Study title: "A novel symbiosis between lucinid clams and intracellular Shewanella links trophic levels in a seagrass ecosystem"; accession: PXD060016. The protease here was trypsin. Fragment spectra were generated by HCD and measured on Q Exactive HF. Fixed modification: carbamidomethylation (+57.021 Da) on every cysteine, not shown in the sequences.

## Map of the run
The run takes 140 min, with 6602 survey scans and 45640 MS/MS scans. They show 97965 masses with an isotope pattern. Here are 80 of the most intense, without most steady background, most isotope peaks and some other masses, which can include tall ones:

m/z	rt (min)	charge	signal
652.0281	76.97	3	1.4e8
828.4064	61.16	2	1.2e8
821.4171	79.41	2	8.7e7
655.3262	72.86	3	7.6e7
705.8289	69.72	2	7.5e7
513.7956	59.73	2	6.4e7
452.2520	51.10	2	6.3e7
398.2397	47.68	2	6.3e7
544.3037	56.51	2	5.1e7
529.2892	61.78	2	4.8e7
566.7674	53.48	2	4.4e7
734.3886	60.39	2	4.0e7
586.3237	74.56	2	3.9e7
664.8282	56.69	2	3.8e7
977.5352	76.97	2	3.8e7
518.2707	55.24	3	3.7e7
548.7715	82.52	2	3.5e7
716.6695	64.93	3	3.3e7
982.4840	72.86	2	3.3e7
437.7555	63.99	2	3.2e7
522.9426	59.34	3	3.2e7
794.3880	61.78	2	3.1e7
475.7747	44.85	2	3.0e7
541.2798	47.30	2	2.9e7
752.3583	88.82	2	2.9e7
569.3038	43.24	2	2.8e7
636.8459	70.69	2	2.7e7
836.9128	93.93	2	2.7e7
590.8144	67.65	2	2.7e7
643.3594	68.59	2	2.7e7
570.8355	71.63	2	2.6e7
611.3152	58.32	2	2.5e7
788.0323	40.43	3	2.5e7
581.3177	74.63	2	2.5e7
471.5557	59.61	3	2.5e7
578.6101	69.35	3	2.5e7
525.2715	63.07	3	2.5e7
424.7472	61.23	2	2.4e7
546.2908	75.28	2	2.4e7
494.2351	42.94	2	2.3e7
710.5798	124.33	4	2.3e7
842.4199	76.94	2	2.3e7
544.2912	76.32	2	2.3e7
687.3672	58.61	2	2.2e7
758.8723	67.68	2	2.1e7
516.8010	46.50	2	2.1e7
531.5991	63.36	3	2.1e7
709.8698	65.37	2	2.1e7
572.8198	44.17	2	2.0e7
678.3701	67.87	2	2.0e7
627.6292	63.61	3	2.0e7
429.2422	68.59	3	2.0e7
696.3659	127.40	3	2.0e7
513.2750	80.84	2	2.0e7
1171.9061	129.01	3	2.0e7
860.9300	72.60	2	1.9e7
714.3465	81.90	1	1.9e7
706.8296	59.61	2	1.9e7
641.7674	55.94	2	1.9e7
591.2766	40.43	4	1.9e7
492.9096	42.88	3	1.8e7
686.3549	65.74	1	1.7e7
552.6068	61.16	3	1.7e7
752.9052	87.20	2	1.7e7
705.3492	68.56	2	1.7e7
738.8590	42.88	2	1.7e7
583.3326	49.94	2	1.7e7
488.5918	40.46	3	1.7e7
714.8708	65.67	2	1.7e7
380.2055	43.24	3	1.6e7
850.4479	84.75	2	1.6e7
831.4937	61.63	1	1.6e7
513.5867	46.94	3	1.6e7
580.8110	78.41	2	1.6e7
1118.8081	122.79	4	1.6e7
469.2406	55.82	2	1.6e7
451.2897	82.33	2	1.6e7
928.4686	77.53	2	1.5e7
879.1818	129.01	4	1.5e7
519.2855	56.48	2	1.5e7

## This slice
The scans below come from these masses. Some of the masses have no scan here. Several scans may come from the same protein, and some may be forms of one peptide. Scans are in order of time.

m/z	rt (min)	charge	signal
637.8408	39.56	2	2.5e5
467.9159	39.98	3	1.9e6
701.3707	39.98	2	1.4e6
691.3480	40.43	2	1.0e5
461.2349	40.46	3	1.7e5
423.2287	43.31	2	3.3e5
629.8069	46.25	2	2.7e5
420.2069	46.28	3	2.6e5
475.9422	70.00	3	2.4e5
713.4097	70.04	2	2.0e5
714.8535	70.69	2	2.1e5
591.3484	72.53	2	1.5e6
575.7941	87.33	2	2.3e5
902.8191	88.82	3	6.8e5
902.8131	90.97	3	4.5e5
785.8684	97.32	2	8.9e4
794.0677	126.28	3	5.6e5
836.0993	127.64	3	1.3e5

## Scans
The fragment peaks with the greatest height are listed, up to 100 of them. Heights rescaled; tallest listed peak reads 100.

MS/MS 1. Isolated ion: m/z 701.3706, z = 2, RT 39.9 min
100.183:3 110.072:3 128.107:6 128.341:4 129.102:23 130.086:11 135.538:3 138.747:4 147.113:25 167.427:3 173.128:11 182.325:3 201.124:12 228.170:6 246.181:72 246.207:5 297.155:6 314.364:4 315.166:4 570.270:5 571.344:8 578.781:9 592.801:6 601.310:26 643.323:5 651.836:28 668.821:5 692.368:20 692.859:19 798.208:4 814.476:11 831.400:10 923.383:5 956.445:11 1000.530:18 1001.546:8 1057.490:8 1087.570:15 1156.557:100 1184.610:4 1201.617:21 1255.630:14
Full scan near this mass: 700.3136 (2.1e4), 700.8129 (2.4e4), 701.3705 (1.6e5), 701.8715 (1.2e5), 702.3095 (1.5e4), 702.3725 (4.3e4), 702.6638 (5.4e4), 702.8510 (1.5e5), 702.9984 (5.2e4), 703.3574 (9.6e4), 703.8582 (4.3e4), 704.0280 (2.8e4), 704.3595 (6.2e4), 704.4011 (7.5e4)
Ion assignments: 147.113 [y1 +K]; 246.181 [y2 +V]; 571.344 [y5 +PLD]; 814.476 [y7 +SR]; 1000.530 [y9 +GE]; 1087.570 [y10 +S]; 1201.617 [y11 +N]; 601.310 [y11++]; 651.836 [y12++ +T]; 201.124 [b2 +VT]; 315.166 [b3 +N]; 831.400 [b8]; 1156.557 [b11 +PLD]; 578.781 [b11++]; 1255.630 [b12 +V]; 129.102 [y1-H2O]; 130.086 [y1-NH3]; 228.170 [y2-H2O]; 592.801 [y11-NH3++]; 643.323 [y12-NH3++]; 297.155 [b3-H2O]; 570.270 [b11-NH3++]; 173.128 [a2]; 692.368 [prec-H2O++]; 692.859 [prec-NH3++]
Candidate sequences:
- VTNSGESRPLDVK, 99%

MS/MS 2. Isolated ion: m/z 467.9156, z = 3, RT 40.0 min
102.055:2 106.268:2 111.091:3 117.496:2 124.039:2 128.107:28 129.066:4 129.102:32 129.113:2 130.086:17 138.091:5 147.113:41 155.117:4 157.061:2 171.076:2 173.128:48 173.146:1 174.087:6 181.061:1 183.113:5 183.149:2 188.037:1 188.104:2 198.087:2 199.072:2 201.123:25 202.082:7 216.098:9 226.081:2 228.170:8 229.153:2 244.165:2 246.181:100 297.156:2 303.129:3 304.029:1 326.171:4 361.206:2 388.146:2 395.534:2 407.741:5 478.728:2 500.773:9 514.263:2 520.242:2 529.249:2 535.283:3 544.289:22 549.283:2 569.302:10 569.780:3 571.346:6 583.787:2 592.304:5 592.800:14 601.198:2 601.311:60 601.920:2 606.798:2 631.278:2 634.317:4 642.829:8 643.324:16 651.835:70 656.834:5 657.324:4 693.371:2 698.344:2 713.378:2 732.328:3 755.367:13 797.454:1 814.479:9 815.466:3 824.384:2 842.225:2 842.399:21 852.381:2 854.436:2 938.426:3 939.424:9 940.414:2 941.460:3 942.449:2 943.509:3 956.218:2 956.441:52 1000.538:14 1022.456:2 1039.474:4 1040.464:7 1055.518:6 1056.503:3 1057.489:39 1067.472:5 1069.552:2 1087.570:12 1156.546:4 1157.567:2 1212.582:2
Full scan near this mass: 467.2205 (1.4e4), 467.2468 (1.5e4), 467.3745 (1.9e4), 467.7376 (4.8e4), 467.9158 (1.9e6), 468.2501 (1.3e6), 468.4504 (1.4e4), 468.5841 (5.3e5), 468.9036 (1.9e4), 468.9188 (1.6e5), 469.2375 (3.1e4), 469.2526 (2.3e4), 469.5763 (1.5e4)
The same neutral mass as scan 1, at another charge and at about the same time. Recurring here: scan 1's y1, y2, y5, y7, y9, y10, y11++ and y12++.
Ion assignments: 147.113 [y1 +K]; 246.181 [y2 +V]; 361.206 [y3 +D]; 571.346 [y5 +PL]; 814.479 [y7 +SR]; 407.741 [y7++]; 943.509 [y8 +E]; 1000.538 [y9 +G]; 500.773 [y9++]; 1087.570 [y10 +S]; 544.289 [y10++]; 601.311 [y11++ +N]; 651.835 [y12++ +T]; 201.123 [b2 +VT]; 1156.546 [b11]; 129.102 [y1-H2O]; 130.086 [y1-NH3]; 228.170 [y2-H2O]; 229.153 [y2-NH3]; 797.454 [y7-NH3]; 1069.552 [y10-H2O]; 535.283 [y10-H2O++]; 592.304 [y11-H2O++]; 592.800 [y11-NH3++]; 642.829 [y12-H2O++]; 643.324 [y12-NH3++]; 183.113 [b2-H2O]; 297.156 [b3-H2O]; 569.780 [b11-H2O++]; 173.128 [a2]; 174.087 [internal-NS-CO]; 188.104 [internal-TN-CO]; 198.087 [internal-TN-H2O]; 202.082 [internal-NS]; 216.098 [internal-TN]; 303.129 [internal-TNS]; 326.171 [internal-PLD]; 388.146 [internal-NSGE]; 102.055 [E immonium]; 129.113 [R immonium]
Candidate sequences:
- VTNSGESRPLDVK, 99%

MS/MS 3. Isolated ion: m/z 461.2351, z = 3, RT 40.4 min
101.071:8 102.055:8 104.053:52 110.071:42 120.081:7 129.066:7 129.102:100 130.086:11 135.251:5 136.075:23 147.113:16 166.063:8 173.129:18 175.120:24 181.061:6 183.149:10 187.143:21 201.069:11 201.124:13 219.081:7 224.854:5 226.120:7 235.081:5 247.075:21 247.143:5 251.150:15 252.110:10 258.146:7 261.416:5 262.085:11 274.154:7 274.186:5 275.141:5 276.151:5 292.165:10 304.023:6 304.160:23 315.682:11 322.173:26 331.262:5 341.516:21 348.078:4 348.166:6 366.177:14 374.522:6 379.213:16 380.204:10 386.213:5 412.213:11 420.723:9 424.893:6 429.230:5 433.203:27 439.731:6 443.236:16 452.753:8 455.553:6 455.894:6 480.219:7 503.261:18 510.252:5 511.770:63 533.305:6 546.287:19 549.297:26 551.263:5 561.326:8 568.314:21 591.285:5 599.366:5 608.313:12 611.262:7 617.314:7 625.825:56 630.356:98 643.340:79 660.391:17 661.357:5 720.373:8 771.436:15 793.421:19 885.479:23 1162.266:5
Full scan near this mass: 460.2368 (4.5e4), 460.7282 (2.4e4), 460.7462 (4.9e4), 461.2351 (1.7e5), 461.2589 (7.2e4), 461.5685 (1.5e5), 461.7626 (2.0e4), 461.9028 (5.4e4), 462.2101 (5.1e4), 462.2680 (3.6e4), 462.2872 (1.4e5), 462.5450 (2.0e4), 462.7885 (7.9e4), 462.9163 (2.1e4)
Ion assignments: 175.120 [y1 +R]; 304.160 [y2 +E]; 433.203 [y3 +E]; 546.287 [y4 +I]; 643.340 [y5 +P]; 322.173 [y5++]; 771.436 [y6 +K]; 885.479 [y7 +N]; 443.236 [y7++]; 511.770 [y8++ +H]; 341.516 [y8+++]; 568.314 [y9++ +I]; 379.213 [y9+++]; 625.825 [y10++ +D]; 247.075 [b2 +MD]; 611.262 [b5 +IHN]; 503.261 [y8-NH3++]; 617.314 [y10-NH3++]; 219.081 [a2]; 455.553 [prec-NH3+++]; 251.150 [internal-IH]; 252.110 [internal-HN]; 366.177 [internal-DIH]; 380.204 [internal-HNK]; 480.219 [internal-DIHN]; 102.055 [E immonium]; 104.053 [M immonium]; 110.071 [H immonium]
Candidate sequences:
- MDIHNKPIEER, 99%

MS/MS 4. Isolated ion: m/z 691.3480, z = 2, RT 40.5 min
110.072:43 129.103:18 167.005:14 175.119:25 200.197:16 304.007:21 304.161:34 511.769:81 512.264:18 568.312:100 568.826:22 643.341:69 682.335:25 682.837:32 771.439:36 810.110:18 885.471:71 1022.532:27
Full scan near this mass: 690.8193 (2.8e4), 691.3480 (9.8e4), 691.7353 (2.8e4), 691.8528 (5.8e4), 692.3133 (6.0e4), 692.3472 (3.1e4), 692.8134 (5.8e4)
Same neutral mass as scan 3, at another charge and at about the same time. Recurring here: scan 3's y1, y2, y5, y6, y7, y8++ and y9++.
Ion assignments: 175.119 [y1 +R]; 304.161 [y2 +E]; 643.341 [y5 +PIE]; 771.439 [y6 +K]; 885.471 [y7 +N]; 1022.532 [y8 +H]; 511.769 [y8++]; 568.312 [y9++ +I]; 682.335 [prec-H2O++]; 682.837 [prec-NH3++]; 110.072 [H immonium]
Candidate sequences:
- MDIHNKPIEER, 99%

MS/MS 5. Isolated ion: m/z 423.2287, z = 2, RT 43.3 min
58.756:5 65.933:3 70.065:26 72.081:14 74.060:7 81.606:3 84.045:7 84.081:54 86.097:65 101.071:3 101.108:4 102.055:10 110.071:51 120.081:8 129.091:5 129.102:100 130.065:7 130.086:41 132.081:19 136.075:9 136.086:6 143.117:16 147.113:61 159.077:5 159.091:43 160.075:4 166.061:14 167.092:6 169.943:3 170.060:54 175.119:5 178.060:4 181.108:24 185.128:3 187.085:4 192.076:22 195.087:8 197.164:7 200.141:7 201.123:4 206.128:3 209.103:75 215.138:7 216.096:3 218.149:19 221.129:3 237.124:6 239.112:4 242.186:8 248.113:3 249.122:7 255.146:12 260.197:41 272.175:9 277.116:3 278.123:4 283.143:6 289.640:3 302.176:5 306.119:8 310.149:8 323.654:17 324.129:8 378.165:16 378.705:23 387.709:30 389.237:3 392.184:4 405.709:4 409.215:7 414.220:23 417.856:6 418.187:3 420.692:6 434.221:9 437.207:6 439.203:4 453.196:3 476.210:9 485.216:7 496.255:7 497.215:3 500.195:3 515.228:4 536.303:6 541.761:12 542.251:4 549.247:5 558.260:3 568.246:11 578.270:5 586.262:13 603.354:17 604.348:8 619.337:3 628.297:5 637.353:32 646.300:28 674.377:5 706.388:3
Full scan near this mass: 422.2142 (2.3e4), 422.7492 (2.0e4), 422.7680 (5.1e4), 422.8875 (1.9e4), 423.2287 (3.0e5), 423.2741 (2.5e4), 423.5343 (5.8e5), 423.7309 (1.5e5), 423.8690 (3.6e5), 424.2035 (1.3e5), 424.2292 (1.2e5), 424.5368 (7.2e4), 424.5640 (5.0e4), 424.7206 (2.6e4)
Ion assignments: 147.113 [y1 +K]; 260.197 [y2 +I]; 389.237 [y3 +E]; 536.303 [y4 +F]; 637.353 [y5 +T]; 387.709 [y6++ +H]; 209.103 [b2 +AH]; 310.149 [b3 +T]; 586.262 [b5 +FE]; 129.102 [y1-H2O]; 130.086 [y1-NH3]; 242.186 [y2-H2O]; 619.337 [y5-H2O]; 378.705 [y6-H2O++]; 439.203 [b4-H2O]; 568.246 [b5-H2O]; 181.108 [a2]; 414.220 [prec-H2O++]; 378.165 [internal-TFE]; 74.060 [T immonium]; 84.045 [E-H2O immonium]; 84.081 [K-NH3 immonium]; 86.097 [L/I immonium]; 101.108 [K immonium]; 102.055 [E immonium]; 110.071 [H immonium]; 120.081 [F immonium]
Candidate sequences:
- AHTFEIK, 95%

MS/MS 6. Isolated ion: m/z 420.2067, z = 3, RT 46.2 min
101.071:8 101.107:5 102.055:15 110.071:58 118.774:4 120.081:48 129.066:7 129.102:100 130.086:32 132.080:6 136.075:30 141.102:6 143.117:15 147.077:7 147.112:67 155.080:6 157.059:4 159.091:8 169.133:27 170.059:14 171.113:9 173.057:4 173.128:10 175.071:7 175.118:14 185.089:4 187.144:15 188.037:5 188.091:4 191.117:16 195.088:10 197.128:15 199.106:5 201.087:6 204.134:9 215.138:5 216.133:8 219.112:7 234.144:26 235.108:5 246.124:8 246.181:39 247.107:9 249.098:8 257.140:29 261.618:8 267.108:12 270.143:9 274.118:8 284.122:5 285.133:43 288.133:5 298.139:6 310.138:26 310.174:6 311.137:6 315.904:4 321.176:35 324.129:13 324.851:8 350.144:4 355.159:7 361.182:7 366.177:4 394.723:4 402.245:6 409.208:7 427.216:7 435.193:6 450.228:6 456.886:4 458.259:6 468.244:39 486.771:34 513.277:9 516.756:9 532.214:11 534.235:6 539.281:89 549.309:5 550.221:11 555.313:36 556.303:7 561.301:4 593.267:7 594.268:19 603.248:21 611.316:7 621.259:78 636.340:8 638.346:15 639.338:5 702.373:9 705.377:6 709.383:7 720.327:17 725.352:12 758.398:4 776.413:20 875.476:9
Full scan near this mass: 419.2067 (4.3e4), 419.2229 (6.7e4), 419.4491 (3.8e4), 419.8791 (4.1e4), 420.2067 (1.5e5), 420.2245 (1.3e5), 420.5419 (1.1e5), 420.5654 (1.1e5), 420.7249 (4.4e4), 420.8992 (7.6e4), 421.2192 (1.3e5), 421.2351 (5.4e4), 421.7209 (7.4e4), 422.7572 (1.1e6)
Ion assignments: 147.112 [y1 +K]; 234.144 [y2 +S]; 321.176 [y3 +S]; 468.244 [y4 +F]; 539.281 [y5 +A]; 270.143 [y5++]; 638.346 [y6 +V]; 709.383 [y7 +A]; 267.108 [b2 +EH]; 324.129 [b3 +G]; 550.221 [b5 +PE]; 621.259 [b6 +A]; 311.137 [b6++]; 720.327 [b7 +V]; 129.102 [y1-H2O]; 130.086 [y1-NH3]; 216.133 [y2-H2O]; 450.228 [y4-H2O]; 249.098 [b2-H2O]; 532.214 [b5-H2O]; 603.248 [b6-H2O]; 102.055 [a1]; 593.267 [a6]; 143.117 [internal-AV-CO]; 147.077 [internal-SS-CO]; 155.080 [internal-GP]; 157.059 [internal-SS-H2O]; 171.113 [internal-AV]; 175.071 [internal-SS]; 191.117 [internal-AF-CO]; 195.088 [internal-HG]; 201.087 [internal-EA]; 219.112 [internal-AF]; 235.108 [internal-FS]; 284.122 [internal-GPE]; 298.139 [internal-PEA]; 355.159 [internal-GPEA]; 101.107 [K immonium]; 110.071 [H immonium]; 120.081 [F immonium]
Candidate sequences:
- EHGPEAVAFSSK, 99%

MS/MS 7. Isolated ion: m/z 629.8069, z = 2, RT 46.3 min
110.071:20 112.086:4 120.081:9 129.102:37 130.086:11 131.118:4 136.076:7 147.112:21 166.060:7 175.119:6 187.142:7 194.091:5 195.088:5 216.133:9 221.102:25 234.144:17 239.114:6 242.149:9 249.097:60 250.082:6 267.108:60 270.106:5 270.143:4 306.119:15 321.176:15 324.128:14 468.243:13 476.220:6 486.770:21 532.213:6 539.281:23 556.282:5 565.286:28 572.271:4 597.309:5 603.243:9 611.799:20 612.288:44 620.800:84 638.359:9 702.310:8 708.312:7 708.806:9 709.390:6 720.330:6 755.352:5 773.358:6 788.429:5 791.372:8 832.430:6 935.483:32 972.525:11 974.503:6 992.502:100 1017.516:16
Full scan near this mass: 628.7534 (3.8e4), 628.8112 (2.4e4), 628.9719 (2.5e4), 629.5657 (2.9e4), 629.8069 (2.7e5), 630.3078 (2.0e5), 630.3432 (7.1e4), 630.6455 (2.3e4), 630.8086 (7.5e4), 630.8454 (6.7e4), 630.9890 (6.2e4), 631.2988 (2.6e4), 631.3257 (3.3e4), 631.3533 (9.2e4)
Same neutral mass as scan 6, at another charge and at about the same time. The peaks in common include that scan's b7, y1, y2, y3, y4, y5, y6 and y7.
Ion assignments: 147.112 [y1 +K]; 234.144 [y2 +S]; 321.176 [y3 +S]; 468.243 [y4 +F]; 539.281 [y5 +A]; 638.359 [y6 +V]; 709.390 [y7 +A]; 935.483 [y9 +PE]; 992.502 [y10 +G]; 565.286 [y11++ +H]; 267.108 [b2 +EH]; 324.128 [b3 +G]; 720.330 [b7]; 791.372 [b8 +A]; 129.102 [y1-H2O]; 130.086 [y1-NH3]; 216.133 [y2-H2O]; 974.503 [y10-H2O]; 556.282 [y11-H2O++]; 249.097 [b2-H2O]; 306.119 [b3-H2O]; 532.213 [b5-H2O]; 603.243 [b6-H2O]; 702.310 [b7-H2O]; 773.358 [b8-H2O]; 239.114 [a2]; 620.800 [prec-H2O++]; 195.088 [internal-HG]; 242.149 [internal-AVA]; 110.071 [H immonium]; 120.081 [F immonium]
Candidate sequences:
- EHGPEAVAFSSK, 99%

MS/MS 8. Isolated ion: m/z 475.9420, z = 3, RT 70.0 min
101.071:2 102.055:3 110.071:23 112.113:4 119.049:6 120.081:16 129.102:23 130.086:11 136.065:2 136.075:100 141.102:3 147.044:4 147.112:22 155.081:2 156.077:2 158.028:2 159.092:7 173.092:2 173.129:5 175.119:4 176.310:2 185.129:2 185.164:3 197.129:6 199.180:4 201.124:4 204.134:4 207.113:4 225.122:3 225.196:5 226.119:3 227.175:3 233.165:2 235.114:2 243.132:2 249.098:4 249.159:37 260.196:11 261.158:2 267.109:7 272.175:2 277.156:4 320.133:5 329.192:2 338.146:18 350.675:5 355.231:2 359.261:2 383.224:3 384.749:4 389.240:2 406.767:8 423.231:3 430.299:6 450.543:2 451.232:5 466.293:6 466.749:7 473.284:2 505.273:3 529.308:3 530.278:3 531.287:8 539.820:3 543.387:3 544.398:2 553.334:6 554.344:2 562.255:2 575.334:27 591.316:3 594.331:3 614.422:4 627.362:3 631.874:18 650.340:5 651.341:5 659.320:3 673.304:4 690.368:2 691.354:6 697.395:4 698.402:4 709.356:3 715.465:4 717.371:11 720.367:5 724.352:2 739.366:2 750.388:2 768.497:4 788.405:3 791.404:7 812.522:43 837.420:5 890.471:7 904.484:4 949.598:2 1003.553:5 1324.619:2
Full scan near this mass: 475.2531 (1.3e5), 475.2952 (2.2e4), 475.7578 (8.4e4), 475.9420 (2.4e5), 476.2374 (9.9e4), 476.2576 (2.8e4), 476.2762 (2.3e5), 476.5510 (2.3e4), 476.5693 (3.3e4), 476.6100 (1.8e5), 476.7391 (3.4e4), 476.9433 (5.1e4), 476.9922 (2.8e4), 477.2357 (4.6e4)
Ion assignments: 147.112 [y1 +K]; 260.196 [y2 +L]; 359.261 [y3 +V]; 430.299 [y4 +A]; 543.387 [y5 +I]; 614.422 [y6 +A]; 715.465 [y7 +T]; 812.522 [y8 +P]; 406.767 [y8++]; 949.598 [y9 +H]; 539.820 [y10++ +E]; 575.334 [y11++ +A]; 631.874 [y12++ +L]; 277.156 [b2 +YL]; 129.102 [y1-H2O]; 130.086 [y1-NH3]; 466.293 [y9-H2O++]; 249.159 [a2]; 155.081 [internal-TA-H2O]; 173.092 [internal-TA]; 185.129 [internal-LA]; 249.098 [internal-EH-H2O]; 267.109 [internal-EH]; 320.133 [internal-AEH-H2O]; 338.146 [internal-AEH]; 355.231 [internal-AIAV]; 451.232 [internal-LAEH]; 553.334 [internal-PTAIAV]; 102.055 [E immonium]; 110.071 [H immonium]; 136.075 [Y immonium]
Candidate sequences:
- YLAEHPTAIAVLK, 99%

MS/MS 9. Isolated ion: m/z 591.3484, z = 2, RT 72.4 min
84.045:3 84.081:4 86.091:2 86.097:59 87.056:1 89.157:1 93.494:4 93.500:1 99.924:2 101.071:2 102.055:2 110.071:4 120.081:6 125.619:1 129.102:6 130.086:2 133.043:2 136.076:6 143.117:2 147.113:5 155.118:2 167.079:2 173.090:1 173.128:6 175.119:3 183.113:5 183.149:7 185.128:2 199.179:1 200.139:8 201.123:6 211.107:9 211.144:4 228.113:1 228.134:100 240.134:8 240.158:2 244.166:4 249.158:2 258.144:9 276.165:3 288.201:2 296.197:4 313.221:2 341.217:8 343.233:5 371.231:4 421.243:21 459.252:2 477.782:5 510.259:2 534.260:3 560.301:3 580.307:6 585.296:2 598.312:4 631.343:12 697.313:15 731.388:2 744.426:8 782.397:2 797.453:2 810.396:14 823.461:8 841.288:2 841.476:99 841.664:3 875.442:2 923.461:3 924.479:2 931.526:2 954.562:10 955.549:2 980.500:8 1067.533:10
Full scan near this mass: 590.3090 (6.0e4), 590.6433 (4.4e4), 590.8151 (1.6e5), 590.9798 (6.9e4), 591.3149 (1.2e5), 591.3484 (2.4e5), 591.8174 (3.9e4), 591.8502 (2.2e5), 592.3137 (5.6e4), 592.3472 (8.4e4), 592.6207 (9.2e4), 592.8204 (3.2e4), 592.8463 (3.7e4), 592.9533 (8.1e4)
Ion assignments: 147.113 [y1 +K]; 244.166 [y2 +P]; 459.252 [y4 +NT]; 560.301 [y5 +T]; 631.343 [y6 +A]; 744.426 [y7 +I]; 841.476 [y8 +P]; 421.243 [y8++]; 954.562 [y9 +I]; 477.782 [y9++]; 228.134 [b2 +IN]; 341.217 [b3 +I]; 129.102 [y1-H2O]; 130.086 [y1-NH3]; 823.461 [y8-H2O]; 211.107 [b2-NH3]; 200.139 [a2]; 313.221 [a3]; 173.090 [internal-AT]; 183.149 [internal-IP-CO]; 185.128 [internal-IA]; 211.144 [internal-IP]; 84.081 [K-NH3 immonium]; 86.097 [L/I immonium]; 87.056 [N immonium]
Candidate sequences:
- INIPIATNTPK, 99%
Probable co-eluting peptide: ISGLIYEETR, 2+, precursor 590.82. Ions: 175.119 [y1]; 201.123 [b2]; 258.144 [b3]; 276.165 [y2]; 371.231 [b4]; 697.313 [y5]; 810.396 [y6]; 980.500 [y8]; 1067.533 [y9]

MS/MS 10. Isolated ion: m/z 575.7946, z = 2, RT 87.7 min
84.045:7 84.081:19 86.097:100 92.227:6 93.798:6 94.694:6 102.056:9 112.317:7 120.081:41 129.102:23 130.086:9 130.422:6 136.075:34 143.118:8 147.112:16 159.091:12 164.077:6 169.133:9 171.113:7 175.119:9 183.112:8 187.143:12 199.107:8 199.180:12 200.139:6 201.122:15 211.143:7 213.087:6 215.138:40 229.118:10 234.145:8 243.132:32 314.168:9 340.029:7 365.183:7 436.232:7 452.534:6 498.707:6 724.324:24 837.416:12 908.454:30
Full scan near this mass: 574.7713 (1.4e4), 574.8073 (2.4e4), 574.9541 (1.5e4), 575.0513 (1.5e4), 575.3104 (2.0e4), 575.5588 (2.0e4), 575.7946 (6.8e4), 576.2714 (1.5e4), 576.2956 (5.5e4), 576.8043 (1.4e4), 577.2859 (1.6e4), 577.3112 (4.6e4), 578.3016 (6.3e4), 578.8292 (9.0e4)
Ion assignments: 147.112 [y1 +K]; 234.145 [y2 +S]; 365.183 [y3 +M]; 724.324 [y6 +FPD]; 837.416 [y7 +L]; 908.454 [y8 +A]; 243.132 [b2 +LE]; 314.168 [b3 +A]; 129.102 [y1-H2O]; 130.086 [y1-NH3]; 215.138 [a2]; 213.087 [internal-PD]; 84.045 [E-H2O immonium]; 84.081 [K-NH3 immonium]; 86.097 [L/I immonium]; 102.056 [E immonium]; 120.081 [F immonium]
Candidate sequences:
- LEALFPDMSK, 90%

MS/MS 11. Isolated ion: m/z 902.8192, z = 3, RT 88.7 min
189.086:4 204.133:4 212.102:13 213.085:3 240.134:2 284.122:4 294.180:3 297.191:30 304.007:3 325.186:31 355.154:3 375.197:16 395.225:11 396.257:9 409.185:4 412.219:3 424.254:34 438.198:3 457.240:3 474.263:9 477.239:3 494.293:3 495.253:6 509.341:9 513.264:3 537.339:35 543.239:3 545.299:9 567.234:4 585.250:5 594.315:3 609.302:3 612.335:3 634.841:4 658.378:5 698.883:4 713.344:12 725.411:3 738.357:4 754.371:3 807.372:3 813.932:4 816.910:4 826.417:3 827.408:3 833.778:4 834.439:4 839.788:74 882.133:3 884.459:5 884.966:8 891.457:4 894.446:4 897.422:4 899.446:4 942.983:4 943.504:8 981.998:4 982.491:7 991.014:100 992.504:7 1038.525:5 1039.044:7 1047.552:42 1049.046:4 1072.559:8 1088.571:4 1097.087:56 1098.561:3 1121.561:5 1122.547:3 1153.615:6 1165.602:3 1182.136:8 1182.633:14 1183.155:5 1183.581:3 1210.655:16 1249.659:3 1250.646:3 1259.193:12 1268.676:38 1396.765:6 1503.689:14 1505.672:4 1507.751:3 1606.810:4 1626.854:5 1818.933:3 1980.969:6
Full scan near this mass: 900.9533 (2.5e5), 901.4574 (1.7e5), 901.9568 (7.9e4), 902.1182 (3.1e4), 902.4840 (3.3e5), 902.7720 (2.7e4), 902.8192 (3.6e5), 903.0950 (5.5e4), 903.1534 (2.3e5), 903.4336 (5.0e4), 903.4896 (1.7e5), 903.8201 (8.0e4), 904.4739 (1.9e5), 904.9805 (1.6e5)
Ion assignments: 204.133 [y2 +GK]; 375.197 [y4 +GN]; 474.263 [y5 +V]; 545.299 [y6 +A]; 658.378 [y7 +L]; 943.504 [y10 +GEV]; 1072.559 [y11 +E]; 1268.676 [y13 +PV]; 634.841 [y13++]; 1396.765 [y14 +K]; 698.883 [y14++]; 1626.854 [y16 +TE]; 813.932 [y16++]; 884.966 [y18++ +AA]; 991.014 [y20++ +PD]; 1047.552 [y21++ +L]; 1097.087 [y22++ +V]; 1153.615 [y23++ +I]; 1182.136 [y24++ +G]; 1210.655 [y25++ +G]; 1259.193 [y26++ +P]; 839.788 [y26+++]; 189.086 [b2 +TS]; 513.264 [b6]; 612.335 [b7 +V]; 725.411 [b8 +L]; 457.240 [y5-NH3]; 981.998 [y20-H2O++]; 982.491 [y20-NH3++]; 1039.044 [y21-NH3++]; 1088.571 [y22-NH3++]; 1250.646 [y26-NH3++]; 495.253 [b6-H2O]; 594.315 [b7-H2O]; 212.102 [internal-PGG]; 213.085 [internal-PD]; 284.122 [internal-PDA]; 325.186 [internal-PGGI]; 424.254 [internal-PGGIV]; 537.339 [internal-PGGIVL]; 585.250 [internal-PDAATE]; 1182.633 [y24++ iso1]
Candidate sequences:
- TSPGGIVLPDAATEKPVEGEVLAVGNGK via the M+1 peak, 99%

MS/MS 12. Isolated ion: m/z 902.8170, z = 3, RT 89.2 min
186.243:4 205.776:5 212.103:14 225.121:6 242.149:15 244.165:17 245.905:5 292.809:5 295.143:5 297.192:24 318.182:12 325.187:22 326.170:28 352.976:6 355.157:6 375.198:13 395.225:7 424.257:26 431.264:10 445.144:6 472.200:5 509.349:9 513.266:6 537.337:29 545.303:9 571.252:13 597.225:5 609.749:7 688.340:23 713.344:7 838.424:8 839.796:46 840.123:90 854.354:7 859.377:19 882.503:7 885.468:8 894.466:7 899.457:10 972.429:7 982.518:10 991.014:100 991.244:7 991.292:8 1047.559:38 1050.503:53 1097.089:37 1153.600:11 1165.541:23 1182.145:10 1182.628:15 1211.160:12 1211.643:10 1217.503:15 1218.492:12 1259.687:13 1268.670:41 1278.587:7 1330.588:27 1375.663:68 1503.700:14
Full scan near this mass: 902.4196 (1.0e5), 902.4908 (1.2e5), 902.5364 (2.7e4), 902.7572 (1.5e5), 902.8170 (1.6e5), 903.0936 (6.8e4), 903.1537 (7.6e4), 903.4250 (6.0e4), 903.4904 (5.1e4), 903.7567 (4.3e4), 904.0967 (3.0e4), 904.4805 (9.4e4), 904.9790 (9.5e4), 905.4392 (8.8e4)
Ion assignments: 375.198 [y4]; 545.303 [y6 +AV]; 991.014 [y20++]; 1047.559 [y21++ +L]; 1097.089 [y22++ +V]; 1182.145 [y24++ +GI]; 513.266 [b6]; 212.103 [internal-PGG]; 325.187 [internal-PGGI]; 326.170 [internal-LPD]; 424.257 [internal-PGGIV]; 537.337 [internal-PGGIVL]
Candidate sequences:
- TSPGGIVLPDAATEKPVEGEVLAVGNGK via the M+1 peak, 90%

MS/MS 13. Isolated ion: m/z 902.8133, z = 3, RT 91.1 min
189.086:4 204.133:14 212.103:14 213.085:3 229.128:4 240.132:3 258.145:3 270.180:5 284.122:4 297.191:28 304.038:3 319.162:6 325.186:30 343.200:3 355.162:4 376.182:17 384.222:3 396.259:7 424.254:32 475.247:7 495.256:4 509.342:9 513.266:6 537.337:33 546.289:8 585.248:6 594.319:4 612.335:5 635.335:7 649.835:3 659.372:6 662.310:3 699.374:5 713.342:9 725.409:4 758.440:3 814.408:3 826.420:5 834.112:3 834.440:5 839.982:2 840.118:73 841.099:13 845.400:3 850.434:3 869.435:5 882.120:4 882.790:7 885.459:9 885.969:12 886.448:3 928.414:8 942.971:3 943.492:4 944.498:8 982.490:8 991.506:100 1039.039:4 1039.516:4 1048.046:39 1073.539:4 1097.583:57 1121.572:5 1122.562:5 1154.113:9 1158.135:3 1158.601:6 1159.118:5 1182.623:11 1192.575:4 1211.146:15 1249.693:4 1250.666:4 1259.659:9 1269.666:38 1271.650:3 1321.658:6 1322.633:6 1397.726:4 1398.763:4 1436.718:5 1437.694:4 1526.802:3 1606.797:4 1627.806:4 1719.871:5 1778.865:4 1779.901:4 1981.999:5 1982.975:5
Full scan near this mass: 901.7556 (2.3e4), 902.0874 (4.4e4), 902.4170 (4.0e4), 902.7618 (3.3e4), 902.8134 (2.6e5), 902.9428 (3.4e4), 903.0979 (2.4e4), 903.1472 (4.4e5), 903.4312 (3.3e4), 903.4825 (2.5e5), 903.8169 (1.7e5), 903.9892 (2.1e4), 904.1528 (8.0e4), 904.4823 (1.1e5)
Ion assignments: 204.133 [y2 +GK]; 319.162 [y3 +N(deam)]; 376.182 [y4 +G]; 475.247 [y5 +V]; 546.289 [y6 +A]; 659.372 [y7 +L]; 758.440 [y8 +V]; 944.498 [y10 +GE]; 1073.539 [y11 +E]; 1269.666 [y13 +PV]; 635.335 [y13++]; 699.374 [y14++ +K]; 1526.802 [y15 +E]; 885.459 [y18++ +AAT]; 942.971 [y19++ +D]; 1981.999 [y20 +P]; 991.506 [y20++]; 1048.046 [y21++ +L]; 1097.583 [y22++ +V]; 1154.113 [y23++ +I]; 1182.623 [y24++ +G]; 1211.146 [y25++ +G]; 1259.659 [y26++ +P]; 840.118 [y26+++]; 189.086 [b2 +TS]; 513.266 [b6]; 612.335 [b7 +V]; 725.409 [b8 +L]; 982.490 [y20-H2O++]; 1039.039 [y21-H2O++]; 1039.516 [y21-NH3++]; 1250.666 [y26-H2O++]; 495.256 [b6-H2O]; 594.319 [b7-H2O]; 1271.650 [b27-H2O++]; 258.145 [a3]; 212.103 [internal-PGG]; 213.085 [internal-PD]; 270.180 [internal-GIV]; 284.122 [internal-PDA]; 325.186 [internal-PGGI]; 355.162 [internal-PDAA]; 424.254 [internal-PGGIV]; 537.337 [internal-PGGIVL]; 585.248 [internal-PDAATE]
Candidate sequences:
- TSPGGIVLPDAATEKPVEGEVLAVGN(deam)GK, 99%

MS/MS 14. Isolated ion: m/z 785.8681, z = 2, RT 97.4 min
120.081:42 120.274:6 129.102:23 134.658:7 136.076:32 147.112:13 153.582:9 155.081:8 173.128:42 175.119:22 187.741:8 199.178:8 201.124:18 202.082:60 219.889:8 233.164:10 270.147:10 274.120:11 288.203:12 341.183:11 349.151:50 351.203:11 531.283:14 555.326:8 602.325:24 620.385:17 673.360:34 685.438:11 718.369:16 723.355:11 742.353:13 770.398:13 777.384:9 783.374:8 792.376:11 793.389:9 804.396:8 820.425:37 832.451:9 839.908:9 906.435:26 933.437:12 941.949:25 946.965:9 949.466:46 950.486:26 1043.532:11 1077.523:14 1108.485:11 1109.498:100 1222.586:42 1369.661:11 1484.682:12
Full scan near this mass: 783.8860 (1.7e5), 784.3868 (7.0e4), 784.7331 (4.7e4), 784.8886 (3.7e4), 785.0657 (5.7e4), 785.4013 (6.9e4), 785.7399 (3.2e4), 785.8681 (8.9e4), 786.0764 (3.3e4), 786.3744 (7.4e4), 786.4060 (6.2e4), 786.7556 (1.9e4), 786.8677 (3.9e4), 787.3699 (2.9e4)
Ion assignments: 175.119 [y1 +R]; 288.203 [y2 +I]; 531.283 [y4 +NE]; 602.325 [y5 +A]; 673.360 [y6 +A]; 820.425 [y7 +F]; 949.466 [y8 +E]; 1109.498 [y9 +C]; 1222.586 [y10 +L]; 1369.661 [y11 +F]; 742.353 [y12++ +N]; 202.082 [b2 +SN]; 349.151 [b3 +F]; 274.120 [internal-LC]; 120.081 [F immonium]
Candidate sequences:
- SNFLCEFAANEIR, 99%

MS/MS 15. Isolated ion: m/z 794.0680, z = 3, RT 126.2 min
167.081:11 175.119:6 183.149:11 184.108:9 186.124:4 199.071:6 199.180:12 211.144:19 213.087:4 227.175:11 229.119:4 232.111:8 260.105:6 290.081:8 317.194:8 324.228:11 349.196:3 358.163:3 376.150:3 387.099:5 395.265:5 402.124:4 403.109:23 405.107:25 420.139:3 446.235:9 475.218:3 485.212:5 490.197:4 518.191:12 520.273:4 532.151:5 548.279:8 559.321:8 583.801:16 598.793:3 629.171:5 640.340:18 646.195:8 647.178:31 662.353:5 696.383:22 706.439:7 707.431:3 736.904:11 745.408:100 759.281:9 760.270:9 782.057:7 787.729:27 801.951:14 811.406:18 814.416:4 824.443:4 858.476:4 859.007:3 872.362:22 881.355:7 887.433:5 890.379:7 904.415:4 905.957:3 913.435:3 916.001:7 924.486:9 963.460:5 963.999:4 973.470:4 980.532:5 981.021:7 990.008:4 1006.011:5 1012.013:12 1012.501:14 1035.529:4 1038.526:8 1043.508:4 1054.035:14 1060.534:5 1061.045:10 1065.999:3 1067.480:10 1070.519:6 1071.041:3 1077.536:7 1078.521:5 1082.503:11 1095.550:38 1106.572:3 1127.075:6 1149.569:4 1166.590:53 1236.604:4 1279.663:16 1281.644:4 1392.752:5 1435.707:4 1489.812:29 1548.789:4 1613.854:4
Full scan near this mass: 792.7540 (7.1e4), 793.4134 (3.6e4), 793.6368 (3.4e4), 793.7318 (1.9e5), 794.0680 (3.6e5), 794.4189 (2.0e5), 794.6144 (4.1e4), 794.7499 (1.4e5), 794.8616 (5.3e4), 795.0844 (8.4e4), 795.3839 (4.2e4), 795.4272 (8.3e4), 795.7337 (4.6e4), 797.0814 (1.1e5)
Ion assignments: 175.119 [y1 +R]; 317.194 [y3 +AA]; 446.235 [y4 +E]; 559.321 [y5 +I]; 696.383 [y6 +H]; 811.406 [y7 +D]; 924.486 [y8 +L]; 1038.526 [y9 +N]; 1095.550 [y10 +G]; 548.279 [y10++]; 1166.590 [y11 +A]; 583.801 [y11++]; 1279.663 [y12 +I]; 640.340 [y12++]; 1392.752 [y13 +L]; 1489.812 [y14 +P]; 745.408 [y14++]; 801.951 [y15++ +L]; 916.001 [y17++ +DL]; 980.532 [y18++ +E]; 1060.534 [y19++ +C]; 260.105 [b2 +QM]; 420.139 [b3 +C]; 890.379 [b7]; 1077.536 [y10-H2O]; 1078.521 [y10-NH3]; 1149.569 [y11-NH3]; 736.904 [y14-NH3++]; 402.124 [b3-H2O]; 403.109 [b3-NH3]; 532.151 [b4-NH3]; 646.195 [b5-H2O]; 647.178 [b5-NH3]; 759.281 [b6-H2O]; 760.270 [b6-NH3]; 872.362 [b7-H2O]; 1082.503 [b9-H2O]; 232.111 [a2]; 787.729 [prec-H2O+++]; 183.149 [internal-LP-CO]; 199.180 [internal-LL-CO]; 211.144 [internal-LP]; 227.175 [internal-LL]; 229.119 [internal-DL]; 290.081 [internal-CE]; 324.228 [internal-LLP]; 358.163 [internal-EDL]; 387.099 [internal-CED-H2O]; 395.265 [internal-PLIA]; 405.107 [internal-CED]; 518.191 [internal-CEDL]; 1061.045 [y19++ iso1]
Candidate sequences:
- QMCEDLLPLIAGNLDHIEAAR via the M+1 peak, 99%

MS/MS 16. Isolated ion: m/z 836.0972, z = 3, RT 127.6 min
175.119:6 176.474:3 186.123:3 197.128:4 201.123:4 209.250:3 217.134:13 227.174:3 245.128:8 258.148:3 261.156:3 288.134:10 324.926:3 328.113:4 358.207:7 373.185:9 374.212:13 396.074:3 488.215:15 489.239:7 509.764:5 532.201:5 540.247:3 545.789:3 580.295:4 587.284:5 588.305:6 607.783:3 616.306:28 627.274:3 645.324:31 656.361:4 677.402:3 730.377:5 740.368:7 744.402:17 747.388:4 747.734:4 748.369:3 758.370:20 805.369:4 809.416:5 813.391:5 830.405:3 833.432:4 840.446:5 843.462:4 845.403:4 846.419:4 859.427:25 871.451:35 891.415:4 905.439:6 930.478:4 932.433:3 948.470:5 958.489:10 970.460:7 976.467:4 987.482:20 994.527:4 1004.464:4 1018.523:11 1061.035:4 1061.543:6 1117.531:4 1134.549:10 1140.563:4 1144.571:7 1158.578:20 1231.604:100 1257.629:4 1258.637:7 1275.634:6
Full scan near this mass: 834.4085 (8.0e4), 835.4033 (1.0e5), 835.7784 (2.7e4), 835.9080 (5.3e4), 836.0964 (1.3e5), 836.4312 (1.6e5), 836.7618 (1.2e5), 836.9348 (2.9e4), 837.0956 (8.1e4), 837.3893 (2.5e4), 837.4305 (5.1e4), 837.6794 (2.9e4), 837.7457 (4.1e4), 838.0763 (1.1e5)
Ion assignments: 175.119 [y1 +R]; 374.212 [y3 +QA]; 489.239 [y4 +D]; 245.128 [y4++]; 588.305 [y5 +V]; 645.324 [y6 +G]; 744.402 [y7 +V]; 859.427 [y8 +D]; 987.482 [y9 +Q]; 1134.549 [y10 +F]; 1231.604 [y11 +P]; 616.306 [y11++]; 758.370 [b7]; 871.451 [b8 +L]; 1018.523 [b9 +F]; 970.460 [y9-NH3]; 1117.531 [y10-NH3]; 607.783 [y11-NH3++]; 809.416 [y15-H2O++]; 627.274 [b6-H2O]; 740.368 [b7-H2O]; 1158.578 [b11-H2O]; 1257.629 [b12-H2O]; 730.377 [a7]; 843.462 [a8]; 830.405 [prec-NH3+++]; 197.128 [internal-VP]; 227.174 [internal-LL]; 328.113 [internal-PDD]; 373.185 [internal-PFQ]; 488.215 [internal-PFQD]; 532.201 [internal-PDDGF]; 587.284 [internal-PFQDV]
Candidate sequences:
- IPDDGFLLFASVPFQDVGVDQAR, 90%

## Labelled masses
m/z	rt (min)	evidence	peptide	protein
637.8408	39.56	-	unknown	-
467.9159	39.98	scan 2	VTNSGESRPLDVK	groES
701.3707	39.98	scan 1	VTNSGESRPLDVK	groES
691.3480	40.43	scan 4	MDIHNKPIEER	Carboxysome shell carbonic anhydrase (A0A9E4T7R7)
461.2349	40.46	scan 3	MDIHNKPIEER	Carboxysome shell carbonic anhydrase (A0A9E4T7R7)
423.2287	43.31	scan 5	AHTFEIK	Carboxysome shell carbonic anhydrase (A0A9E4T7R7)
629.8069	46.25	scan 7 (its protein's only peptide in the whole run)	EHGPEAVAFSSK	phsA (rests on one peptide)
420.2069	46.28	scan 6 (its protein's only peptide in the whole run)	EHGPEAVAFSSK	phsA (rests on one peptide)
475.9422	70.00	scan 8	YLAEHPTAIAVLK	Carboxysome shell carbonic anhydrase (A0A9E4T7R7)
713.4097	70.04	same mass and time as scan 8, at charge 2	YLAEHPTAIAVLK	Carboxysome shell carbonic anhydrase (A0A9E4T7R7)
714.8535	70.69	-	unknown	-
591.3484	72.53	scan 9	INIPIATNTPK	Carboxysome shell carbonic anhydrase (A0A9E4T7R7)
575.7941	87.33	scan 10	LEALFPDMSK	Carboxysome shell carbonic anhydrase (A0A9E4T7R7)
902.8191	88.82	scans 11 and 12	TSPGGIVLPDAATEKPVEGEVLAVGNGK via the M+1 peak	groES
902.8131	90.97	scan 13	TSPGGIVLPDAATEKPVEGEVLAVGN(deam)GK	groES
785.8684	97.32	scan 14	SNFLCEFAANEIR	Carboxysome shell carbonic anhydrase (A0A9E4T7R7)
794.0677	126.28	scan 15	QMCEDLLPLIAGNLDHIEAAR via the M+1 peak	Carboxysome shell carbonic anhydrase (A0A9E4T7R7)
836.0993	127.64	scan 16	IPDDGFLLFASVPFQDVGVDQAR	Carboxysome shell carbonic anhydrase (A0A9E4T7R7)

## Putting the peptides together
- Scans 1, 2, 11, 12 and 13: 2 peptides of Co-chaperonin GroES (groES, A0A9E4P167, Candidatus Thiodiazotropha). These scans cover residues 20-60 of its 96 residues.
- Scans 3, 4, 5, 8, 9, 10, 14, 15 and 16: 8 peptides of Carboxysome shell carbonic anhydrase (JAZ07_23615, A0A9E4T7R7, Candidatus Thiodiazotropha). These scans cover residues 1-11, 38-50, 56-66, 133-139, 194-224, 284-306 and 311-323 of its 354 residues.